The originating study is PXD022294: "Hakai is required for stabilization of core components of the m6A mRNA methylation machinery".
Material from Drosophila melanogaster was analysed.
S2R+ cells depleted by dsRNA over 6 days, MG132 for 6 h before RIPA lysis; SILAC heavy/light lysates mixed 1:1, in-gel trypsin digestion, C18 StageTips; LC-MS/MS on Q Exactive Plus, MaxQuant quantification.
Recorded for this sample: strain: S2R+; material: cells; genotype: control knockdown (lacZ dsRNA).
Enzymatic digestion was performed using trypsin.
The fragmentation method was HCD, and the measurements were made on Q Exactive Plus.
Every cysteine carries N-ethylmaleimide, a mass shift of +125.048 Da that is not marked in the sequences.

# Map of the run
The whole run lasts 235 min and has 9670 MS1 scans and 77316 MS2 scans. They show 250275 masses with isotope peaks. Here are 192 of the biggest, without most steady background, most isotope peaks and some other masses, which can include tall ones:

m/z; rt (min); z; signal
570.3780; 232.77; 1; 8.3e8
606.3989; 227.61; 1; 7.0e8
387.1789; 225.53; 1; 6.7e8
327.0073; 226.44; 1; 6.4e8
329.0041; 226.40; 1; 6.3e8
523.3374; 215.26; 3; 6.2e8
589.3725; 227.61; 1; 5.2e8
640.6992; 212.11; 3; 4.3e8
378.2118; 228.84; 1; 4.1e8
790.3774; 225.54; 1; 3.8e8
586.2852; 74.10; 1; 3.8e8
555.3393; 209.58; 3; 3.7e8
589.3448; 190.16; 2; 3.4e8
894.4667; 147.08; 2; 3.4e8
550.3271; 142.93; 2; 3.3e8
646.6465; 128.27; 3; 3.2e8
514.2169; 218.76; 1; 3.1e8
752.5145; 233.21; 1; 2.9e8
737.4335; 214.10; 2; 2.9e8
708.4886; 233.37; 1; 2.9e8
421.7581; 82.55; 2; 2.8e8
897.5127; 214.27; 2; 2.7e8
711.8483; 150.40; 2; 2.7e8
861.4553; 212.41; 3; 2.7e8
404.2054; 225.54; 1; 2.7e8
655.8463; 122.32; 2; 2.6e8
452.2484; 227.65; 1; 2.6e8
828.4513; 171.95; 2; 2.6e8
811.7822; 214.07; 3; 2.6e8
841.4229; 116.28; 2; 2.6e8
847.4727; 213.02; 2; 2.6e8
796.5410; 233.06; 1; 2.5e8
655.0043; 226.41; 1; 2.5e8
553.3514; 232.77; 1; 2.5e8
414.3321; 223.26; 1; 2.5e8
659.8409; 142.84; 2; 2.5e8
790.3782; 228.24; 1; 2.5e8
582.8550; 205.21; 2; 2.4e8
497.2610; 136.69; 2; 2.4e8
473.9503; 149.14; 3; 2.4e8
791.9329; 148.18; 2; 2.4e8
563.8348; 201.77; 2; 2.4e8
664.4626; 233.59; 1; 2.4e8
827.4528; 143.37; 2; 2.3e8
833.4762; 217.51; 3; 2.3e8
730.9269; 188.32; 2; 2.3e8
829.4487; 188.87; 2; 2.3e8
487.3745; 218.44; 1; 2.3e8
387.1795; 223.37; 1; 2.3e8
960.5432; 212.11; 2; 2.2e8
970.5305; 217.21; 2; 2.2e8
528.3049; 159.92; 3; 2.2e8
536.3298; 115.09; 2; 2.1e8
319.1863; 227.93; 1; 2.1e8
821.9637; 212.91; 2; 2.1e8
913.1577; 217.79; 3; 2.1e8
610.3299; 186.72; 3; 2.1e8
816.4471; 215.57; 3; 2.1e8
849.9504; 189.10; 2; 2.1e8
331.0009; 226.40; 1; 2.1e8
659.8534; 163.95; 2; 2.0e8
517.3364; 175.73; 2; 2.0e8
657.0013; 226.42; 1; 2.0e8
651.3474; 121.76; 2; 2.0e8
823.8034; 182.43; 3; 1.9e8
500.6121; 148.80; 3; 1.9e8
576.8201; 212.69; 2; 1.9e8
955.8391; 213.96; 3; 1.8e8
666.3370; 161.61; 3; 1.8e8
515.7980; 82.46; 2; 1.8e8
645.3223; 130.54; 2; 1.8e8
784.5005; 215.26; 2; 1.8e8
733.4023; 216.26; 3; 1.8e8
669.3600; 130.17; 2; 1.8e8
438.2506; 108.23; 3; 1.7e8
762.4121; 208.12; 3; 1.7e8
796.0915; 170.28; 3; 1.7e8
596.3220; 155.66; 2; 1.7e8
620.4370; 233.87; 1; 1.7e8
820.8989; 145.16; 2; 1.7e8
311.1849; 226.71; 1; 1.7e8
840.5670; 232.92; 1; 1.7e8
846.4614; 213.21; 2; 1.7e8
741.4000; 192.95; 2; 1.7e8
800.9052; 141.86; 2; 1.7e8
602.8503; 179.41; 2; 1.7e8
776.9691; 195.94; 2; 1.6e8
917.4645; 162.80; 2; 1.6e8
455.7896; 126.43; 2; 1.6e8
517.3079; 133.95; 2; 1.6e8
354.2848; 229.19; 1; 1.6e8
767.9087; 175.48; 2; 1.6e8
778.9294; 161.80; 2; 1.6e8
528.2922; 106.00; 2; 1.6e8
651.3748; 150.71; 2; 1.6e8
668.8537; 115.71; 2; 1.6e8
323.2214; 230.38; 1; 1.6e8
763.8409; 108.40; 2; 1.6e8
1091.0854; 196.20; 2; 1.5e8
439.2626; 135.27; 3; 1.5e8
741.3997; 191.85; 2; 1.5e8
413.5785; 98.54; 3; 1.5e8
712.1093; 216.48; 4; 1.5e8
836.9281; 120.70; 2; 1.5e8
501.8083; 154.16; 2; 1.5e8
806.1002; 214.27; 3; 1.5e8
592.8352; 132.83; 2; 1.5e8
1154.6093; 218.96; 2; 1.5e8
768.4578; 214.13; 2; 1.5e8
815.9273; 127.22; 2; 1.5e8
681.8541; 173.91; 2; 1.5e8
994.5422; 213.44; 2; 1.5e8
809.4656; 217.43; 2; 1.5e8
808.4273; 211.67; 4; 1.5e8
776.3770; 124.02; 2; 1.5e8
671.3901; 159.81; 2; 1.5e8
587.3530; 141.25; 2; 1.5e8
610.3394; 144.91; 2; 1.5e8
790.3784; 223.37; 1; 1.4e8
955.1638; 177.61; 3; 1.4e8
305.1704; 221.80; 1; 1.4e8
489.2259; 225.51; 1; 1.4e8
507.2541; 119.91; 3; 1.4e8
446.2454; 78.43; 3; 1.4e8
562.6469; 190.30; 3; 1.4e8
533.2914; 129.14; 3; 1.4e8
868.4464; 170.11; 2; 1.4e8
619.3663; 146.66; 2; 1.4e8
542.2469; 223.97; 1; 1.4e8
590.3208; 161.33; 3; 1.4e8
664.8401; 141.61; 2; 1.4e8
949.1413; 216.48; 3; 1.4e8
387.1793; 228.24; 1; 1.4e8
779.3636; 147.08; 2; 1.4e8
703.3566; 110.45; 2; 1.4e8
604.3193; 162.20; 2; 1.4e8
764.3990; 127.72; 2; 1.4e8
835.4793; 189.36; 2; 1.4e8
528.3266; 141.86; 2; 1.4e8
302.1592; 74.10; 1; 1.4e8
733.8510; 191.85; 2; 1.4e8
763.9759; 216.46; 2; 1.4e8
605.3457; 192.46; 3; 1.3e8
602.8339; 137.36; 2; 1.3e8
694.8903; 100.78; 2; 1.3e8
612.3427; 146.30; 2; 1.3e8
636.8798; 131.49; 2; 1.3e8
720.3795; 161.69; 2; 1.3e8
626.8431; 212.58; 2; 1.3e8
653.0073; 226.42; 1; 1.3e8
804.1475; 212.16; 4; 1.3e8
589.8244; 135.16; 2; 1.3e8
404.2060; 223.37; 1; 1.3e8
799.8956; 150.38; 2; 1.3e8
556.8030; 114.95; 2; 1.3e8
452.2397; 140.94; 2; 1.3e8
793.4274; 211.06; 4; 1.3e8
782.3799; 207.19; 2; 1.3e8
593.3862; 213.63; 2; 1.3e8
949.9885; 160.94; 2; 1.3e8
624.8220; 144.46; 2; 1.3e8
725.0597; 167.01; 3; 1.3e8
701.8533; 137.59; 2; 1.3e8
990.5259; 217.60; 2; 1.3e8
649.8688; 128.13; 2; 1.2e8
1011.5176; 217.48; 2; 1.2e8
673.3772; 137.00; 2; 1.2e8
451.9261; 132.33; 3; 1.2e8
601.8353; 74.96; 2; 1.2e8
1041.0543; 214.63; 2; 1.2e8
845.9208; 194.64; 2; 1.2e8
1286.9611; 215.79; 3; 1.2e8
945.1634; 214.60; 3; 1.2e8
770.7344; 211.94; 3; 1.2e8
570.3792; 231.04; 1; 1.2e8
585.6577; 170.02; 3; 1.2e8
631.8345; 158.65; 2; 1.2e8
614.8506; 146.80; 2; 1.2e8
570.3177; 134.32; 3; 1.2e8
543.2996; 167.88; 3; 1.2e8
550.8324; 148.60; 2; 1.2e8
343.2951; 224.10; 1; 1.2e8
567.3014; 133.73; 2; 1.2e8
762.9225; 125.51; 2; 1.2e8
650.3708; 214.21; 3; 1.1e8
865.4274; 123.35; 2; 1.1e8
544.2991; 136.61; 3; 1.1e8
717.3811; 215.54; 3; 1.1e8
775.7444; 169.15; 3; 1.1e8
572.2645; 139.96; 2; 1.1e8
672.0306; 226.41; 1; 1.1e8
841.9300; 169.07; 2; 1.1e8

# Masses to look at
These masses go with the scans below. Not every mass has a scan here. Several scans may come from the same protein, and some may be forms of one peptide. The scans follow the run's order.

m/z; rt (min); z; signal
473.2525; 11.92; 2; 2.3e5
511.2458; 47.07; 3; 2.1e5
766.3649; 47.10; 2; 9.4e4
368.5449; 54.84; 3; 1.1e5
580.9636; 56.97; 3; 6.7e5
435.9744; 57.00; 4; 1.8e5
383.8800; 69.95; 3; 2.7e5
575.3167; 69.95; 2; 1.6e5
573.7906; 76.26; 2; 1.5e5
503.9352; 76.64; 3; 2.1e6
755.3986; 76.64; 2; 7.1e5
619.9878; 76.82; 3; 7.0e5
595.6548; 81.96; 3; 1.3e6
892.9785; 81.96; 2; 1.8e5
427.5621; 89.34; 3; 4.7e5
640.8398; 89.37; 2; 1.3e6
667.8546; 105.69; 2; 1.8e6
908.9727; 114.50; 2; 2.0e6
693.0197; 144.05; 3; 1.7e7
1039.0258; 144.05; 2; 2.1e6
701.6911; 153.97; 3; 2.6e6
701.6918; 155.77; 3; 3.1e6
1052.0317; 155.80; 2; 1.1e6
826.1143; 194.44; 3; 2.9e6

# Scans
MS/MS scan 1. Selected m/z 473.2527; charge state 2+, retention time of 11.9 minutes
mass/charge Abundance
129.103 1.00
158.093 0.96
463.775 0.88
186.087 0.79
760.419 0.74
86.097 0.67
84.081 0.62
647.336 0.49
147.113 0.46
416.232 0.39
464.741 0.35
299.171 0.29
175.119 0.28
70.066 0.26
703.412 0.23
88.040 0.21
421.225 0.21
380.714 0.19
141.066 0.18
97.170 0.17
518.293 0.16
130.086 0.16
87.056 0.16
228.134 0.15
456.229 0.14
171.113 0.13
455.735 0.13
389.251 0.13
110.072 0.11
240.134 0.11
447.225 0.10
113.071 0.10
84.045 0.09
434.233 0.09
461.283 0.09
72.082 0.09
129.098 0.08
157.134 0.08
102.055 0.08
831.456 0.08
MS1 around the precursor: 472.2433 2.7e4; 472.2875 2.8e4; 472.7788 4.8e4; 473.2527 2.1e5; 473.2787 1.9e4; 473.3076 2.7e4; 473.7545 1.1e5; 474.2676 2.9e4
Peptide call: NALEENKK
Chance of being right: 99%
Source protein: Girdin, isoform A (Girdin, Q9VZT7)
Peak labels:
84.05,immonium E-H2O
84.08,immonium K-NH3
86.10,immonium L/I
87.06,a1
102.06,immonium E
129.10,y1-H2O
130.09,y1-NH3
147.11,y1
158.09,a2
186.09,b2
299.17,b3
380.71,y6^2+
389.25,y3
416.23,y7^2+
464.74,prec-NH3^2+
518.29,y4
647.34,y5
760.42,y6
831.46,y7

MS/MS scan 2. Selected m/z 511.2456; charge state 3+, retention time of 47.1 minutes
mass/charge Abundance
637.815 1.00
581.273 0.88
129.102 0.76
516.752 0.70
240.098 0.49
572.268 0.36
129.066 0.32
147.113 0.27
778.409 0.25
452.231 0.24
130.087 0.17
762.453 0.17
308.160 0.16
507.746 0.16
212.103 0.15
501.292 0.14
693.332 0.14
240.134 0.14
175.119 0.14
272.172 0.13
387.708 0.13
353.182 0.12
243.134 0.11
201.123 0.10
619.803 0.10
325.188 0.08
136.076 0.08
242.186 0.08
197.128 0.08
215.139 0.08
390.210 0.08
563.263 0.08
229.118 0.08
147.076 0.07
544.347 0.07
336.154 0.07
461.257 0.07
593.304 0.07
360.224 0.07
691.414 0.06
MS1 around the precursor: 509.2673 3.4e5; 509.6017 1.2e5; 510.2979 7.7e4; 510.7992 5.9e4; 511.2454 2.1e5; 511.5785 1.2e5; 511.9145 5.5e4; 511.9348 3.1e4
Peptide call: EQLEEEEREGGVK
Chance of being right: 99%
Source protein: Girdin, isoform A (Girdin, Q9VZT7)
Peak labels:
129.10,y1-H2O
130.09,y1-NH3
147.11,y1
215.14,internal LE-CO
240.10,b2-H2O
243.13,internal LE
353.18,b3-H2O
360.22,y4
387.71,y7^2+
452.23,y8^2+
507.75,y9-H2O^2+
516.75,y9^2+
572.27,y10-H2O^2+
581.27,y10^2+
637.82,y11^2+
693.33,y12-NH3^2+

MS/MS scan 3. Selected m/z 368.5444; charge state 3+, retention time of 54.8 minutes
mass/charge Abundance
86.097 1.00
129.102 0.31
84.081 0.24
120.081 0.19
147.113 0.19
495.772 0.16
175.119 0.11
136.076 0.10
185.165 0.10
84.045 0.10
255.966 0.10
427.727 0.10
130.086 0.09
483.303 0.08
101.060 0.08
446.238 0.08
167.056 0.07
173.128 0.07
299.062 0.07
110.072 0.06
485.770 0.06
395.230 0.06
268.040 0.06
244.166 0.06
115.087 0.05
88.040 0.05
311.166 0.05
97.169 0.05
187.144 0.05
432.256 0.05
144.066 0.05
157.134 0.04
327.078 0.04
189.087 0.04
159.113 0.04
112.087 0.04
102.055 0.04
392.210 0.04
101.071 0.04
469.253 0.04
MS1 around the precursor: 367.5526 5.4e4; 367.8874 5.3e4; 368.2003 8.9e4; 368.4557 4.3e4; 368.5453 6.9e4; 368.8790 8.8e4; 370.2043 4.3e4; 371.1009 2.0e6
Peptide call: LVRNPETFK
Chance of being right: 99%
Source protein: Girdin, isoform A (Girdin, Q9VZT7)
Peak labels:
84.05,immonium E-H2O
84.08,immonium K-NH3
86.10,immonium L/I
102.06,immonium E
112.09,immonium R-NH3
120.08,immonium F
129.10,y1-H2O
130.09,y1-NH3
147.11,y1
185.17,a2
311.17,y5^2+
395.23,y3
446.24,y7^2+
483.30,b4
495.77,y8^2+

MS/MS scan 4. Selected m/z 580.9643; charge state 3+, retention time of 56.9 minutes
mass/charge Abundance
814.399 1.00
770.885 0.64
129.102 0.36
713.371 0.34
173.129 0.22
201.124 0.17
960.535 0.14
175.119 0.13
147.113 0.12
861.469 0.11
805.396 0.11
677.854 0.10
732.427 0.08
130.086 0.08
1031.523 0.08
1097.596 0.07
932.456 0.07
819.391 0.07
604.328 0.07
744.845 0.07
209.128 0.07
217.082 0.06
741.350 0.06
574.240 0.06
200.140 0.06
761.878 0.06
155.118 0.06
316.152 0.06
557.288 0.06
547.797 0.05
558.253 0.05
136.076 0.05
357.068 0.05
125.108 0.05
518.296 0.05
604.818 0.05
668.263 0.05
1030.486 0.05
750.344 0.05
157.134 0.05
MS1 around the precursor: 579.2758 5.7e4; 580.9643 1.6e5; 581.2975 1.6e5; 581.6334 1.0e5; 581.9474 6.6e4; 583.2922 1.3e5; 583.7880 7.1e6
Peptide call: LSDAEQHVETLNKEK
Chance of being right: 99%
Source protein: Girdin, isoform A (Girdin, Q9VZT7)
Peak labels:
129.10,y1-H2O
130.09,y1-NH3
147.11,y1
173.13,a2
201.12,b2
316.15,b3
518.30,y4
604.33,y10-H2O^2+
604.82,y10-NH3^2+
677.85,y11^2+
713.37,y12^2+
732.43,y6
761.88,y13-H2O^2+
770.89,y13^2+
805.40,y14-H2O^2+
814.40,y14^2+
861.47,y7
960.54,y8
1097.60,y9

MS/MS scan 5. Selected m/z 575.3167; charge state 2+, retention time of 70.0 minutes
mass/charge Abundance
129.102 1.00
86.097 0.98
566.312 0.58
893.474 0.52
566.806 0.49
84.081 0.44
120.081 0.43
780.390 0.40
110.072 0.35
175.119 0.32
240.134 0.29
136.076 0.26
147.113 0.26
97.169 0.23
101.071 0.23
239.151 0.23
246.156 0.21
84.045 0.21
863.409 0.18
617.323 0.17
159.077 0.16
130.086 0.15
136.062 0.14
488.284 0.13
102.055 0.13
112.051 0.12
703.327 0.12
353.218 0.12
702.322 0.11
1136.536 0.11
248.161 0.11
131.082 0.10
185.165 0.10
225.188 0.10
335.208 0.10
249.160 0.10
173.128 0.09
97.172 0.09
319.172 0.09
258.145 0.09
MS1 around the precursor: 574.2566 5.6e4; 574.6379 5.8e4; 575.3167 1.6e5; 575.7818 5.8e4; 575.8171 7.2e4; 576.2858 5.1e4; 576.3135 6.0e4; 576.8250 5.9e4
Peptide call: QKLYEIEAR
Chance of being right: 98%
Source protein: Girdin, isoform A (Girdin, Q9VZT7)
Peak labels:
84.05,immonium E-H2O
84.08,immonium K-NH3
86.10,immonium L/I
101.07,a1
102.06,immonium E
136.08,immonium Y
175.12,y1
239.15,b2-H2O
240.13,b2-NH3
246.16,y2
353.22,b3-NH3
488.28,y4
566.31,prec-H2O^2+
566.81,prec-NH3^2+
617.32,y5
780.39,y6
893.47,y7

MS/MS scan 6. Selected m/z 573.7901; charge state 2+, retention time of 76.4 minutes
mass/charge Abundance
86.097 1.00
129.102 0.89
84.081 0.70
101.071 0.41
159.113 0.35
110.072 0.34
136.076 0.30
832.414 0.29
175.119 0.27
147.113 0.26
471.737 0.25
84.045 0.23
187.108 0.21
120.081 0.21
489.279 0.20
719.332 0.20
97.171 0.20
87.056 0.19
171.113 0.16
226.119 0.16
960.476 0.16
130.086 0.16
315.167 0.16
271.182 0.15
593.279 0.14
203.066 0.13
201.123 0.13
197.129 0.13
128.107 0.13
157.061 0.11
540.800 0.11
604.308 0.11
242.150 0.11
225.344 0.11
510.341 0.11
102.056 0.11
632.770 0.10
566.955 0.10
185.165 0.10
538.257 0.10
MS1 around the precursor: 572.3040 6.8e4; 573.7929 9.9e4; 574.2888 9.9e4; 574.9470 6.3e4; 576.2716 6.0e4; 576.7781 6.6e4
Peptide call: SVQLDDSINR
Chance of being right: 99%
Source protein: Girdin, isoform A (Girdin, Q9VZT7)
Peak labels:
84.05,immonium Q-NH3
86.10,immonium L/I
87.06,immonium N
101.07,immonium Q
159.11,a2
175.12,y1
187.11,b2
315.17,b3
471.74,y8-H2O^2+
489.28,y4
604.31,y5
719.33,y6
832.41,y7
960.48,y8

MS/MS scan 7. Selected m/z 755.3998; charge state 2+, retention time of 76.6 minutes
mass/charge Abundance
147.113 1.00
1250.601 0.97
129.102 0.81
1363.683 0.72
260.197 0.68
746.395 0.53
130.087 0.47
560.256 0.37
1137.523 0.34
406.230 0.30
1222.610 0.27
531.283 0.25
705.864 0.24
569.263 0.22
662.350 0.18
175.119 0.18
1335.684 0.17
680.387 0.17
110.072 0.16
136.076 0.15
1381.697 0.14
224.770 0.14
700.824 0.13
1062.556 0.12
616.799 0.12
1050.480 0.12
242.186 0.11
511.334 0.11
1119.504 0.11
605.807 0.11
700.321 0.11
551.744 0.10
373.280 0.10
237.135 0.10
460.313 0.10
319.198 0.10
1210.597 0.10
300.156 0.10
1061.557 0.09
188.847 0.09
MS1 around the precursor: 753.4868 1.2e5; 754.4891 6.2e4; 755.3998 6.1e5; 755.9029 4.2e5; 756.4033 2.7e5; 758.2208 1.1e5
Peptide call: VSTYERENASLLK
Chance of being right: 99%
Source protein: Girdin, isoform A (Girdin, Q9VZT7)
Peak labels:
129.10,y1-H2O
130.09,y1-NH3
136.08,immonium Y
147.11,y1
242.19,y2-H2O
260.20,y2
373.28,y3
460.31,y4
560.26,b10-H2O^2+
569.26,b10^2+
616.80,b11-H2O^2+
662.35,y11^2+
705.86,y12^2+
746.40,prec-H2O^2+
1050.48,b9
1119.50,b10-H2O
1137.52,b10
1222.61,a11
1250.60,b11
1335.68,a12
1363.68,b12

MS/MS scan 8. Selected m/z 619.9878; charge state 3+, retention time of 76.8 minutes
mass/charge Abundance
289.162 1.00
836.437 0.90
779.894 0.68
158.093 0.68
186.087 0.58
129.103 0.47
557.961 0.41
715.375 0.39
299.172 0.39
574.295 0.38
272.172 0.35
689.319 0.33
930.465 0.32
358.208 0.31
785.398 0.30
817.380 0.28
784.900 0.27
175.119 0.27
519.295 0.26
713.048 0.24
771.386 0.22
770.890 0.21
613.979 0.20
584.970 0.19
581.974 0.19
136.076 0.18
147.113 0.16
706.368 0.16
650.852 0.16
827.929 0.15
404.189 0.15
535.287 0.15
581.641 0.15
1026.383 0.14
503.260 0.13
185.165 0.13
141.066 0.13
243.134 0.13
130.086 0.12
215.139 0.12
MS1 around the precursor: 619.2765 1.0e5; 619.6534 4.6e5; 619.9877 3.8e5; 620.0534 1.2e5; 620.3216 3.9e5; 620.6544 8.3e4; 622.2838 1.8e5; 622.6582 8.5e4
Peptide call: NALEENKKLQDAVDNR picked at isotope +1
Chance of being right: 99%
Source protein: Girdin, isoform A (Girdin, Q9VZT7)
Peak labels:
158.09,a2
175.12,y1
186.09,b2
215.14,internal LE-CO
243.13,internal LE
289.16,y2
299.17,b3
404.19,y3
503.26,y4
557.96,y14^3+
574.30,y5
581.64,y15^3+
581.97,y15^3+ isotope
613.98,prec-NH3^3+
650.85,y11^2+
689.32,y6
706.37,y12-H2O^2+
715.38,y12^2+
770.89,y13-H2O^2+
771.39,y13-NH3^2+
779.89,y13^2+
784.90,b14^2+
785.40,b14^2+ isotope
817.38,y7
827.93,y14-NH3^2+
836.44,y14^2+
930.47,y8

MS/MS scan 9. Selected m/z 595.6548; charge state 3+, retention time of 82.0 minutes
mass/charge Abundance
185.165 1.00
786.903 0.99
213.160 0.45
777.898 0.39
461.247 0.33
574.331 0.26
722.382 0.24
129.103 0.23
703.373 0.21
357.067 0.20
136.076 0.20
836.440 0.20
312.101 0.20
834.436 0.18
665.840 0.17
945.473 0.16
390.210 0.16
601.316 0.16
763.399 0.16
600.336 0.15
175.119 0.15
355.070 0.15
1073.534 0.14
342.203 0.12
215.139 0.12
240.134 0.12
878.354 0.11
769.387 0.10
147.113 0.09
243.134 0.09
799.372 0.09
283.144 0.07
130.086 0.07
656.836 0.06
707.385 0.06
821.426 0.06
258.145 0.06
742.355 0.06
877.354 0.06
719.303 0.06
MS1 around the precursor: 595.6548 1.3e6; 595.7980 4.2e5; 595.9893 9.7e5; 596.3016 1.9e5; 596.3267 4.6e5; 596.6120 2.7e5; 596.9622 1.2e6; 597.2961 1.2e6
Peptide call: LVELEKQNQELASQR
Chance of being right: 99%
Source protein: Girdin, isoform A (Girdin, Q9VZT7)
Peak labels:
175.12,y1
185.17,a2
213.16,b2
215.14,internal EL-CO
240.13,internal EK-H2O
243.13,internal EL
258.15,internal EK
342.20,b3
390.21,y3
461.25,y4
574.33,y5
601.32,y10^2+
656.84,y11-H2O^2+
665.84,y11^2+
703.37,y6
722.38,y12^2+
777.90,y13-H2O^2+
786.90,y13^2+
836.44,y14^2+
945.47,y8
1073.53,y9

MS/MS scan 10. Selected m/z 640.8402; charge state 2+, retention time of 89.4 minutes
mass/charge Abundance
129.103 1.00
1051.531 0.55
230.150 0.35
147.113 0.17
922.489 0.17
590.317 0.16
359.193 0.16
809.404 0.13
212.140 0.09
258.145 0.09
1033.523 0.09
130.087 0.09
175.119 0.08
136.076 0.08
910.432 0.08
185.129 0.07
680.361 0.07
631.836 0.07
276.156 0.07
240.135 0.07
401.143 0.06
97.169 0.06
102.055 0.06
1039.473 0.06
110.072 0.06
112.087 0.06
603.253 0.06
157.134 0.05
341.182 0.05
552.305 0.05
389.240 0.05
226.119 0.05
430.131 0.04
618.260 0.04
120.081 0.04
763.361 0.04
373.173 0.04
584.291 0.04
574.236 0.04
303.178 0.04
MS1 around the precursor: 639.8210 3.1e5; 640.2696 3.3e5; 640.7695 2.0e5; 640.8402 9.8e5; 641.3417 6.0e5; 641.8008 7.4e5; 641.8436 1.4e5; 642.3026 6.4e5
Peptide call: TKELEQYLEK
Chance of being right: 99%
Source protein: Girdin, isoform A (Girdin, Q9VZT7)
Peak labels:
102.06,immonium E
129.10,y1-H2O
130.09,y1-NH3
136.08,immonium Y
147.11,y1
212.14,b2-H2O
230.15,b2
258.15,y2-H2O
276.16,y2
341.18,b3-H2O
359.19,b3
389.24,y3
552.31,y4
584.29,b5-NH3
590.32,y9^2+
631.84,prec-H2O^2+
680.36,y5
809.40,y6
922.49,y7
1033.52,y8-H2O
1051.53,y8
Another precursor seems to contribute: DKEFWEATEK [z=2] - b3 373.17, y6 763.36, y7 910.43, y8 1039.47

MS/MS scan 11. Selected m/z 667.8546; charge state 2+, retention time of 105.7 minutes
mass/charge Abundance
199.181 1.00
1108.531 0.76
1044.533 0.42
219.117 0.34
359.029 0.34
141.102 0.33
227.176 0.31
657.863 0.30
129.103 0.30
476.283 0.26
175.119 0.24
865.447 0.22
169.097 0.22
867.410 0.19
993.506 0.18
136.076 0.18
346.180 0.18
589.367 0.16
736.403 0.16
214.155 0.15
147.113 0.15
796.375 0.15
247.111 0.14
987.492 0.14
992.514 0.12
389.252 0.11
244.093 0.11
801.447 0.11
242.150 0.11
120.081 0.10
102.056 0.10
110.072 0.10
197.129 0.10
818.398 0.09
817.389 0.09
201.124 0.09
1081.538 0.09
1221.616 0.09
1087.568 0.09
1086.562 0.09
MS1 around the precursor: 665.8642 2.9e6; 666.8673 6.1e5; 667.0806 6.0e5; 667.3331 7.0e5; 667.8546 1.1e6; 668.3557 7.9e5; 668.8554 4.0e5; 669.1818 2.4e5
Peptide call: IIDQEM[+15.9949]ISTLR
Chance of being right: 99%
Source protein: Girdin, isoform A (Girdin, Q9VZT7)
Peak labels:
102.06,immonium E
175.12,y1
199.18,a2
201.12,internal IS
227.18,b2
244.09,internal DQ
389.25,y3
476.28,y4
589.37,y5
736.40,y6
801.45,y7-CH4SO
865.45,y7
993.51,y8
1044.53,y9-CH4SO
1108.53,y9
1221.62,y10

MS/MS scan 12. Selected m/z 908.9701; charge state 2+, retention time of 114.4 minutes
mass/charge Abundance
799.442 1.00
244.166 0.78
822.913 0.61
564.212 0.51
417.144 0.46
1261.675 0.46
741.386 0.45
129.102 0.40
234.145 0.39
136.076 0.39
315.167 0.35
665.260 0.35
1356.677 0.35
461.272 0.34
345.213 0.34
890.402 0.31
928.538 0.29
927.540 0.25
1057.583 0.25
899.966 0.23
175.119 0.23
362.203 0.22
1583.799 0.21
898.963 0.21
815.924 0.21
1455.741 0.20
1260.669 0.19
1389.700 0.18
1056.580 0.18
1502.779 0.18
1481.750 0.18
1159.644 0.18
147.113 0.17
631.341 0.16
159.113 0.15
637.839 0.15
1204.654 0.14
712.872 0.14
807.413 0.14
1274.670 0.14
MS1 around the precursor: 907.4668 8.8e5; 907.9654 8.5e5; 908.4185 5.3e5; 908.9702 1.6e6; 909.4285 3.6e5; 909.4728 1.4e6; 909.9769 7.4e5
Against scan 6, the neutral mass is about 670.36 Da heavier. Shared peaks include scan 6's b3. Moved by the same mass: scan 6's y4 to 1159.64 (y10 here), y5 to 1274.67 (y11 here), y6 to 1389.70 (y12 here), y7 to 1502.78 (y13 here).
Peptide call: SVQLDDSINRLDVQSK
Chance of being right: 99%
Source protein: Girdin, isoform A (Girdin, Q9VZT7)
Peak labels:
129.10,y1-H2O
147.11,y1
159.11,a2
234.15,y2
315.17,b3
362.20,y3
461.27,y4
637.84,y11^2+
807.41,y14-NH3^2+
815.92,y14^2+
899.97,prec-H2O^2+
1159.64,y10
1274.67,y11
1356.68,b12
1389.70,y12
1455.74,b13
1502.78,y13
1583.80,b14

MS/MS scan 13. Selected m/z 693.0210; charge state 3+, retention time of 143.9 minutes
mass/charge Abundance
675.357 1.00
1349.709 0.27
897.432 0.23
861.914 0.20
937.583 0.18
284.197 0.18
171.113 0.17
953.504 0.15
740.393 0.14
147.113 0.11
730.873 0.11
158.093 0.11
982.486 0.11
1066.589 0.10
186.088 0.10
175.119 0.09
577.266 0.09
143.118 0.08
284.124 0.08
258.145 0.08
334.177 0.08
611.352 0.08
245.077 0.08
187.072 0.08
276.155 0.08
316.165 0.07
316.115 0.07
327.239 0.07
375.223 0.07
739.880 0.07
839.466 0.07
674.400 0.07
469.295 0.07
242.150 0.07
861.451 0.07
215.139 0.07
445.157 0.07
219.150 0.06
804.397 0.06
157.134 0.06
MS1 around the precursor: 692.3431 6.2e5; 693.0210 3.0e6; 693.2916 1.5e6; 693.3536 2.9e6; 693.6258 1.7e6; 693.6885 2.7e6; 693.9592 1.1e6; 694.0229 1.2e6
Peptide call: LGLADEEPGELNVEHVVEK
Chance of being right: 99%
Source protein: Girdin, isoform A (Girdin, Q9VZT7)
Peak labels:
143.12,a2
147.11,y1
171.11,b2
187.07,internal AD
242.15,internal GLA
245.08,internal DE
258.15,y2-H2O
276.16,y2
284.12,internal EPG
284.20,b3
316.12,internal ADE
375.22,y3
445.16,internal ADEE
611.35,y5
675.36,y12^2+
730.87,y13-H2O^2+
739.88,y13^2+
740.39,y6
804.40,y14^2+
839.47,y7
861.91,y15^2+
897.43,y16^2+
953.50,y8
982.49,y18^2+
1066.59,y9
1349.71,y12

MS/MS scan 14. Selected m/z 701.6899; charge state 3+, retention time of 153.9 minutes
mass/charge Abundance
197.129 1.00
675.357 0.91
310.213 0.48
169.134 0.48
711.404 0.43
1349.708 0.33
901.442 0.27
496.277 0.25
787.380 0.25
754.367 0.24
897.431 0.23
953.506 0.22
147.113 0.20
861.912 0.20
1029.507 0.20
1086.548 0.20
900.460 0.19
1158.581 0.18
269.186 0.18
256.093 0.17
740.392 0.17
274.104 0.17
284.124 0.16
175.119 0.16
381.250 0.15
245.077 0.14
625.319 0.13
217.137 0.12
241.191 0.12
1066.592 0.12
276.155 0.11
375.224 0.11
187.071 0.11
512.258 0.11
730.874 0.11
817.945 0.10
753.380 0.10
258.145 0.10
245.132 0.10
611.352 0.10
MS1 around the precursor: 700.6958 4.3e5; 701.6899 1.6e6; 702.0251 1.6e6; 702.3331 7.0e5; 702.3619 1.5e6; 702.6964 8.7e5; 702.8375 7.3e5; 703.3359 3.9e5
Relative to scan 13, this peptide measures about 26.01 Da heavier. Recurring here: that scan's y5, y6, y8, y9, y12, y12^2+, y15^2+ and y16^2+. Shifted by that mass: scan 13's b3 to 310.21.
Peptide call: [+26.0157]-LGLADEEPGELNVEHVVEK
Chance of being right: 90%
Source protein: Girdin, isoform A (Girdin, Q9VZT7)
Peak labels:
147.11,y1
169.13,a2
187.07,internal AD
197.13,b2
245.08,internal DE
258.15,y2-H2O
276.16,y2
284.12,internal EPG
310.21,b3
375.22,y3
381.25,b4
496.28,b5
611.35,y5
625.32,b6
675.36,y12^2+
730.87,y13-H2O^2+
740.39,y6
754.37,b7
861.91,y15^2+
897.43,y16^2+
953.51,y8
1066.59,y9
1349.71,y12

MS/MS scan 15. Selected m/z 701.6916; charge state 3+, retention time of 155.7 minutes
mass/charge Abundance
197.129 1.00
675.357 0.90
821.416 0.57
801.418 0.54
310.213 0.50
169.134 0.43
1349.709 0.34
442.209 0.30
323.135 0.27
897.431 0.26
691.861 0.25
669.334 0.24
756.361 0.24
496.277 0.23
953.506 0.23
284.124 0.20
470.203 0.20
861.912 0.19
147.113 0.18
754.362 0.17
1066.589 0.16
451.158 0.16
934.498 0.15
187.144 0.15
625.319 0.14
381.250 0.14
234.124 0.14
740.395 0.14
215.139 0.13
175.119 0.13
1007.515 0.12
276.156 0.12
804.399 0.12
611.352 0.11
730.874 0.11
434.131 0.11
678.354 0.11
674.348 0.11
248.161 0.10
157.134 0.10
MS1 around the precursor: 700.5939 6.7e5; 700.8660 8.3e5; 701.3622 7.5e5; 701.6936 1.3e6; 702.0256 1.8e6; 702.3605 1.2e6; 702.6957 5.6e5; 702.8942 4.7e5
Same precursor as scan 14, but 2 min later. The peaks in common include scan 14's y5, y6, y8, y9, y12, y12^2+, y15^2+ and y16^2+.
Peptide call: [+26.0157]-LGLADEEPGELNVEHVVEK
Chance of being right: 90%
Source protein: Girdin, isoform A (Girdin, Q9VZT7)
Peak labels:
147.11,y1
169.13,a2
197.13,b2
276.16,y2
284.12,internal EPG
310.21,b3
381.25,b4
496.28,b5
611.35,y5
625.32,b6
675.36,y12^2+
730.87,y13-H2O^2+
740.40,y6
754.36,b7
804.40,y14^2+
861.91,y15^2+
897.43,y16^2+
953.51,y8
1066.59,y9
1349.71,y12

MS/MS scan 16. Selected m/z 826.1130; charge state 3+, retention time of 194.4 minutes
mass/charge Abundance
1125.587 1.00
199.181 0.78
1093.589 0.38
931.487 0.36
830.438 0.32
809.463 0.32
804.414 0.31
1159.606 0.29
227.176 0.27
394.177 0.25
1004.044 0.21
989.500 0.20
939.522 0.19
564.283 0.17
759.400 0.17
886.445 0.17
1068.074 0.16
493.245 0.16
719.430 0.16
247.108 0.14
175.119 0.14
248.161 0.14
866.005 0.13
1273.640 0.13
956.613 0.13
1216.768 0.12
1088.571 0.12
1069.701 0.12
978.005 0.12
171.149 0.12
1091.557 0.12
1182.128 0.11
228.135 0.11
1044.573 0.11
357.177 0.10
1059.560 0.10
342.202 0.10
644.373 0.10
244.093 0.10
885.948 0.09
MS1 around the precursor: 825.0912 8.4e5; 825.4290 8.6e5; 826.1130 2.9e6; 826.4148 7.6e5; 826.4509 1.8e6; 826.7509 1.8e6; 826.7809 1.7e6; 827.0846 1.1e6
Peptide call: IIDQEM[+15.9949]ISTLRNDLVTGTLVTK
Chance of being right: 90%
Source protein: Girdin, isoform A (Girdin, Q9VZT7)
Peak labels:
199.18,a2
227.18,b2
244.09,internal DQ
248.16,y2
342.20,b3
357.18,internal IDQ
719.43,y7
809.46,y15^2+
866.01,y16^2+
939.52,y17^2+
1004.04,y18^2+
1059.56,y19-NH3^2+
1068.07,y19^2+
1093.59,y20-CH4SO^2+
1125.59,y20^2+
1182.13,y21^2+

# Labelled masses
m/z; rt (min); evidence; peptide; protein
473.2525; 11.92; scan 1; NALEENKK; Girdin
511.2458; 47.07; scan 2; EQLEEEEREGGVK; Girdin
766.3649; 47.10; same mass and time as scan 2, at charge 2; EQLEEEEREGGVK; Girdin
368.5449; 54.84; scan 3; LVRNPETFK; Girdin
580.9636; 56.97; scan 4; LSDAEQHVETLNKEK; Girdin
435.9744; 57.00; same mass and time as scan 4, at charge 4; LSDAEQHVETLNKEK; Girdin
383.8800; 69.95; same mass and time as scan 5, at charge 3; QKLYEIEAR; Girdin
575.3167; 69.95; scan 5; QKLYEIEAR; Girdin
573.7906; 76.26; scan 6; SVQLDDSINR; Girdin
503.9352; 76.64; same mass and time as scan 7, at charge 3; VSTYERENASLLK; Girdin
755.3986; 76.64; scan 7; VSTYERENASLLK; Girdin
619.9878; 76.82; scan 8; NALEENKKLQDAVDNR picked at isotope +1; Girdin
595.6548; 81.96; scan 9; LVELEKQNQELASQR; Girdin
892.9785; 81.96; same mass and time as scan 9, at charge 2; LVELEKQNQELASQR; Girdin
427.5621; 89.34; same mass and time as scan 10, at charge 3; TKELEQYLEK; Girdin
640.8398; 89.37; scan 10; TKELEQYLEK; Girdin
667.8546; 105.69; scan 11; IIDQEM[+15.9949]ISTLR; Girdin
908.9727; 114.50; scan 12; SVQLDDSINRLDVQSK; Girdin
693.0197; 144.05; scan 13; LGLADEEPGELNVEHVVEK; Girdin
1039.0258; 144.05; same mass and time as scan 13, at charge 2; LGLADEEPGELNVEHVVEK; Girdin
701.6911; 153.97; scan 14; [+26.0157]-LGLADEEPGELNVEHVVEK; Girdin
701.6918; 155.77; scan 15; [+26.0157]-LGLADEEPGELNVEHVVEK; Girdin
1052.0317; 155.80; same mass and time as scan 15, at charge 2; [+26.0157]-LGLADEEPGELNVEHVVEK; Girdin
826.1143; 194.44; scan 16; IIDQEM[+15.9949]ISTLRNDLVTGTLVTK; Girdin

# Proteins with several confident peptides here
- Scans 1, 2, 3, 4, 5, 6, 7, 8, 9, 10, 11, 12, 13, 14, 15 and 16: 14 peptides of Girdin, isoform A (Girdin, Q9VZT7). These scans cover residues 526-541, 559-573, 598-607, 616-637, 650-665, 684-720, 729-756 and 768-780 of its 1381 residues.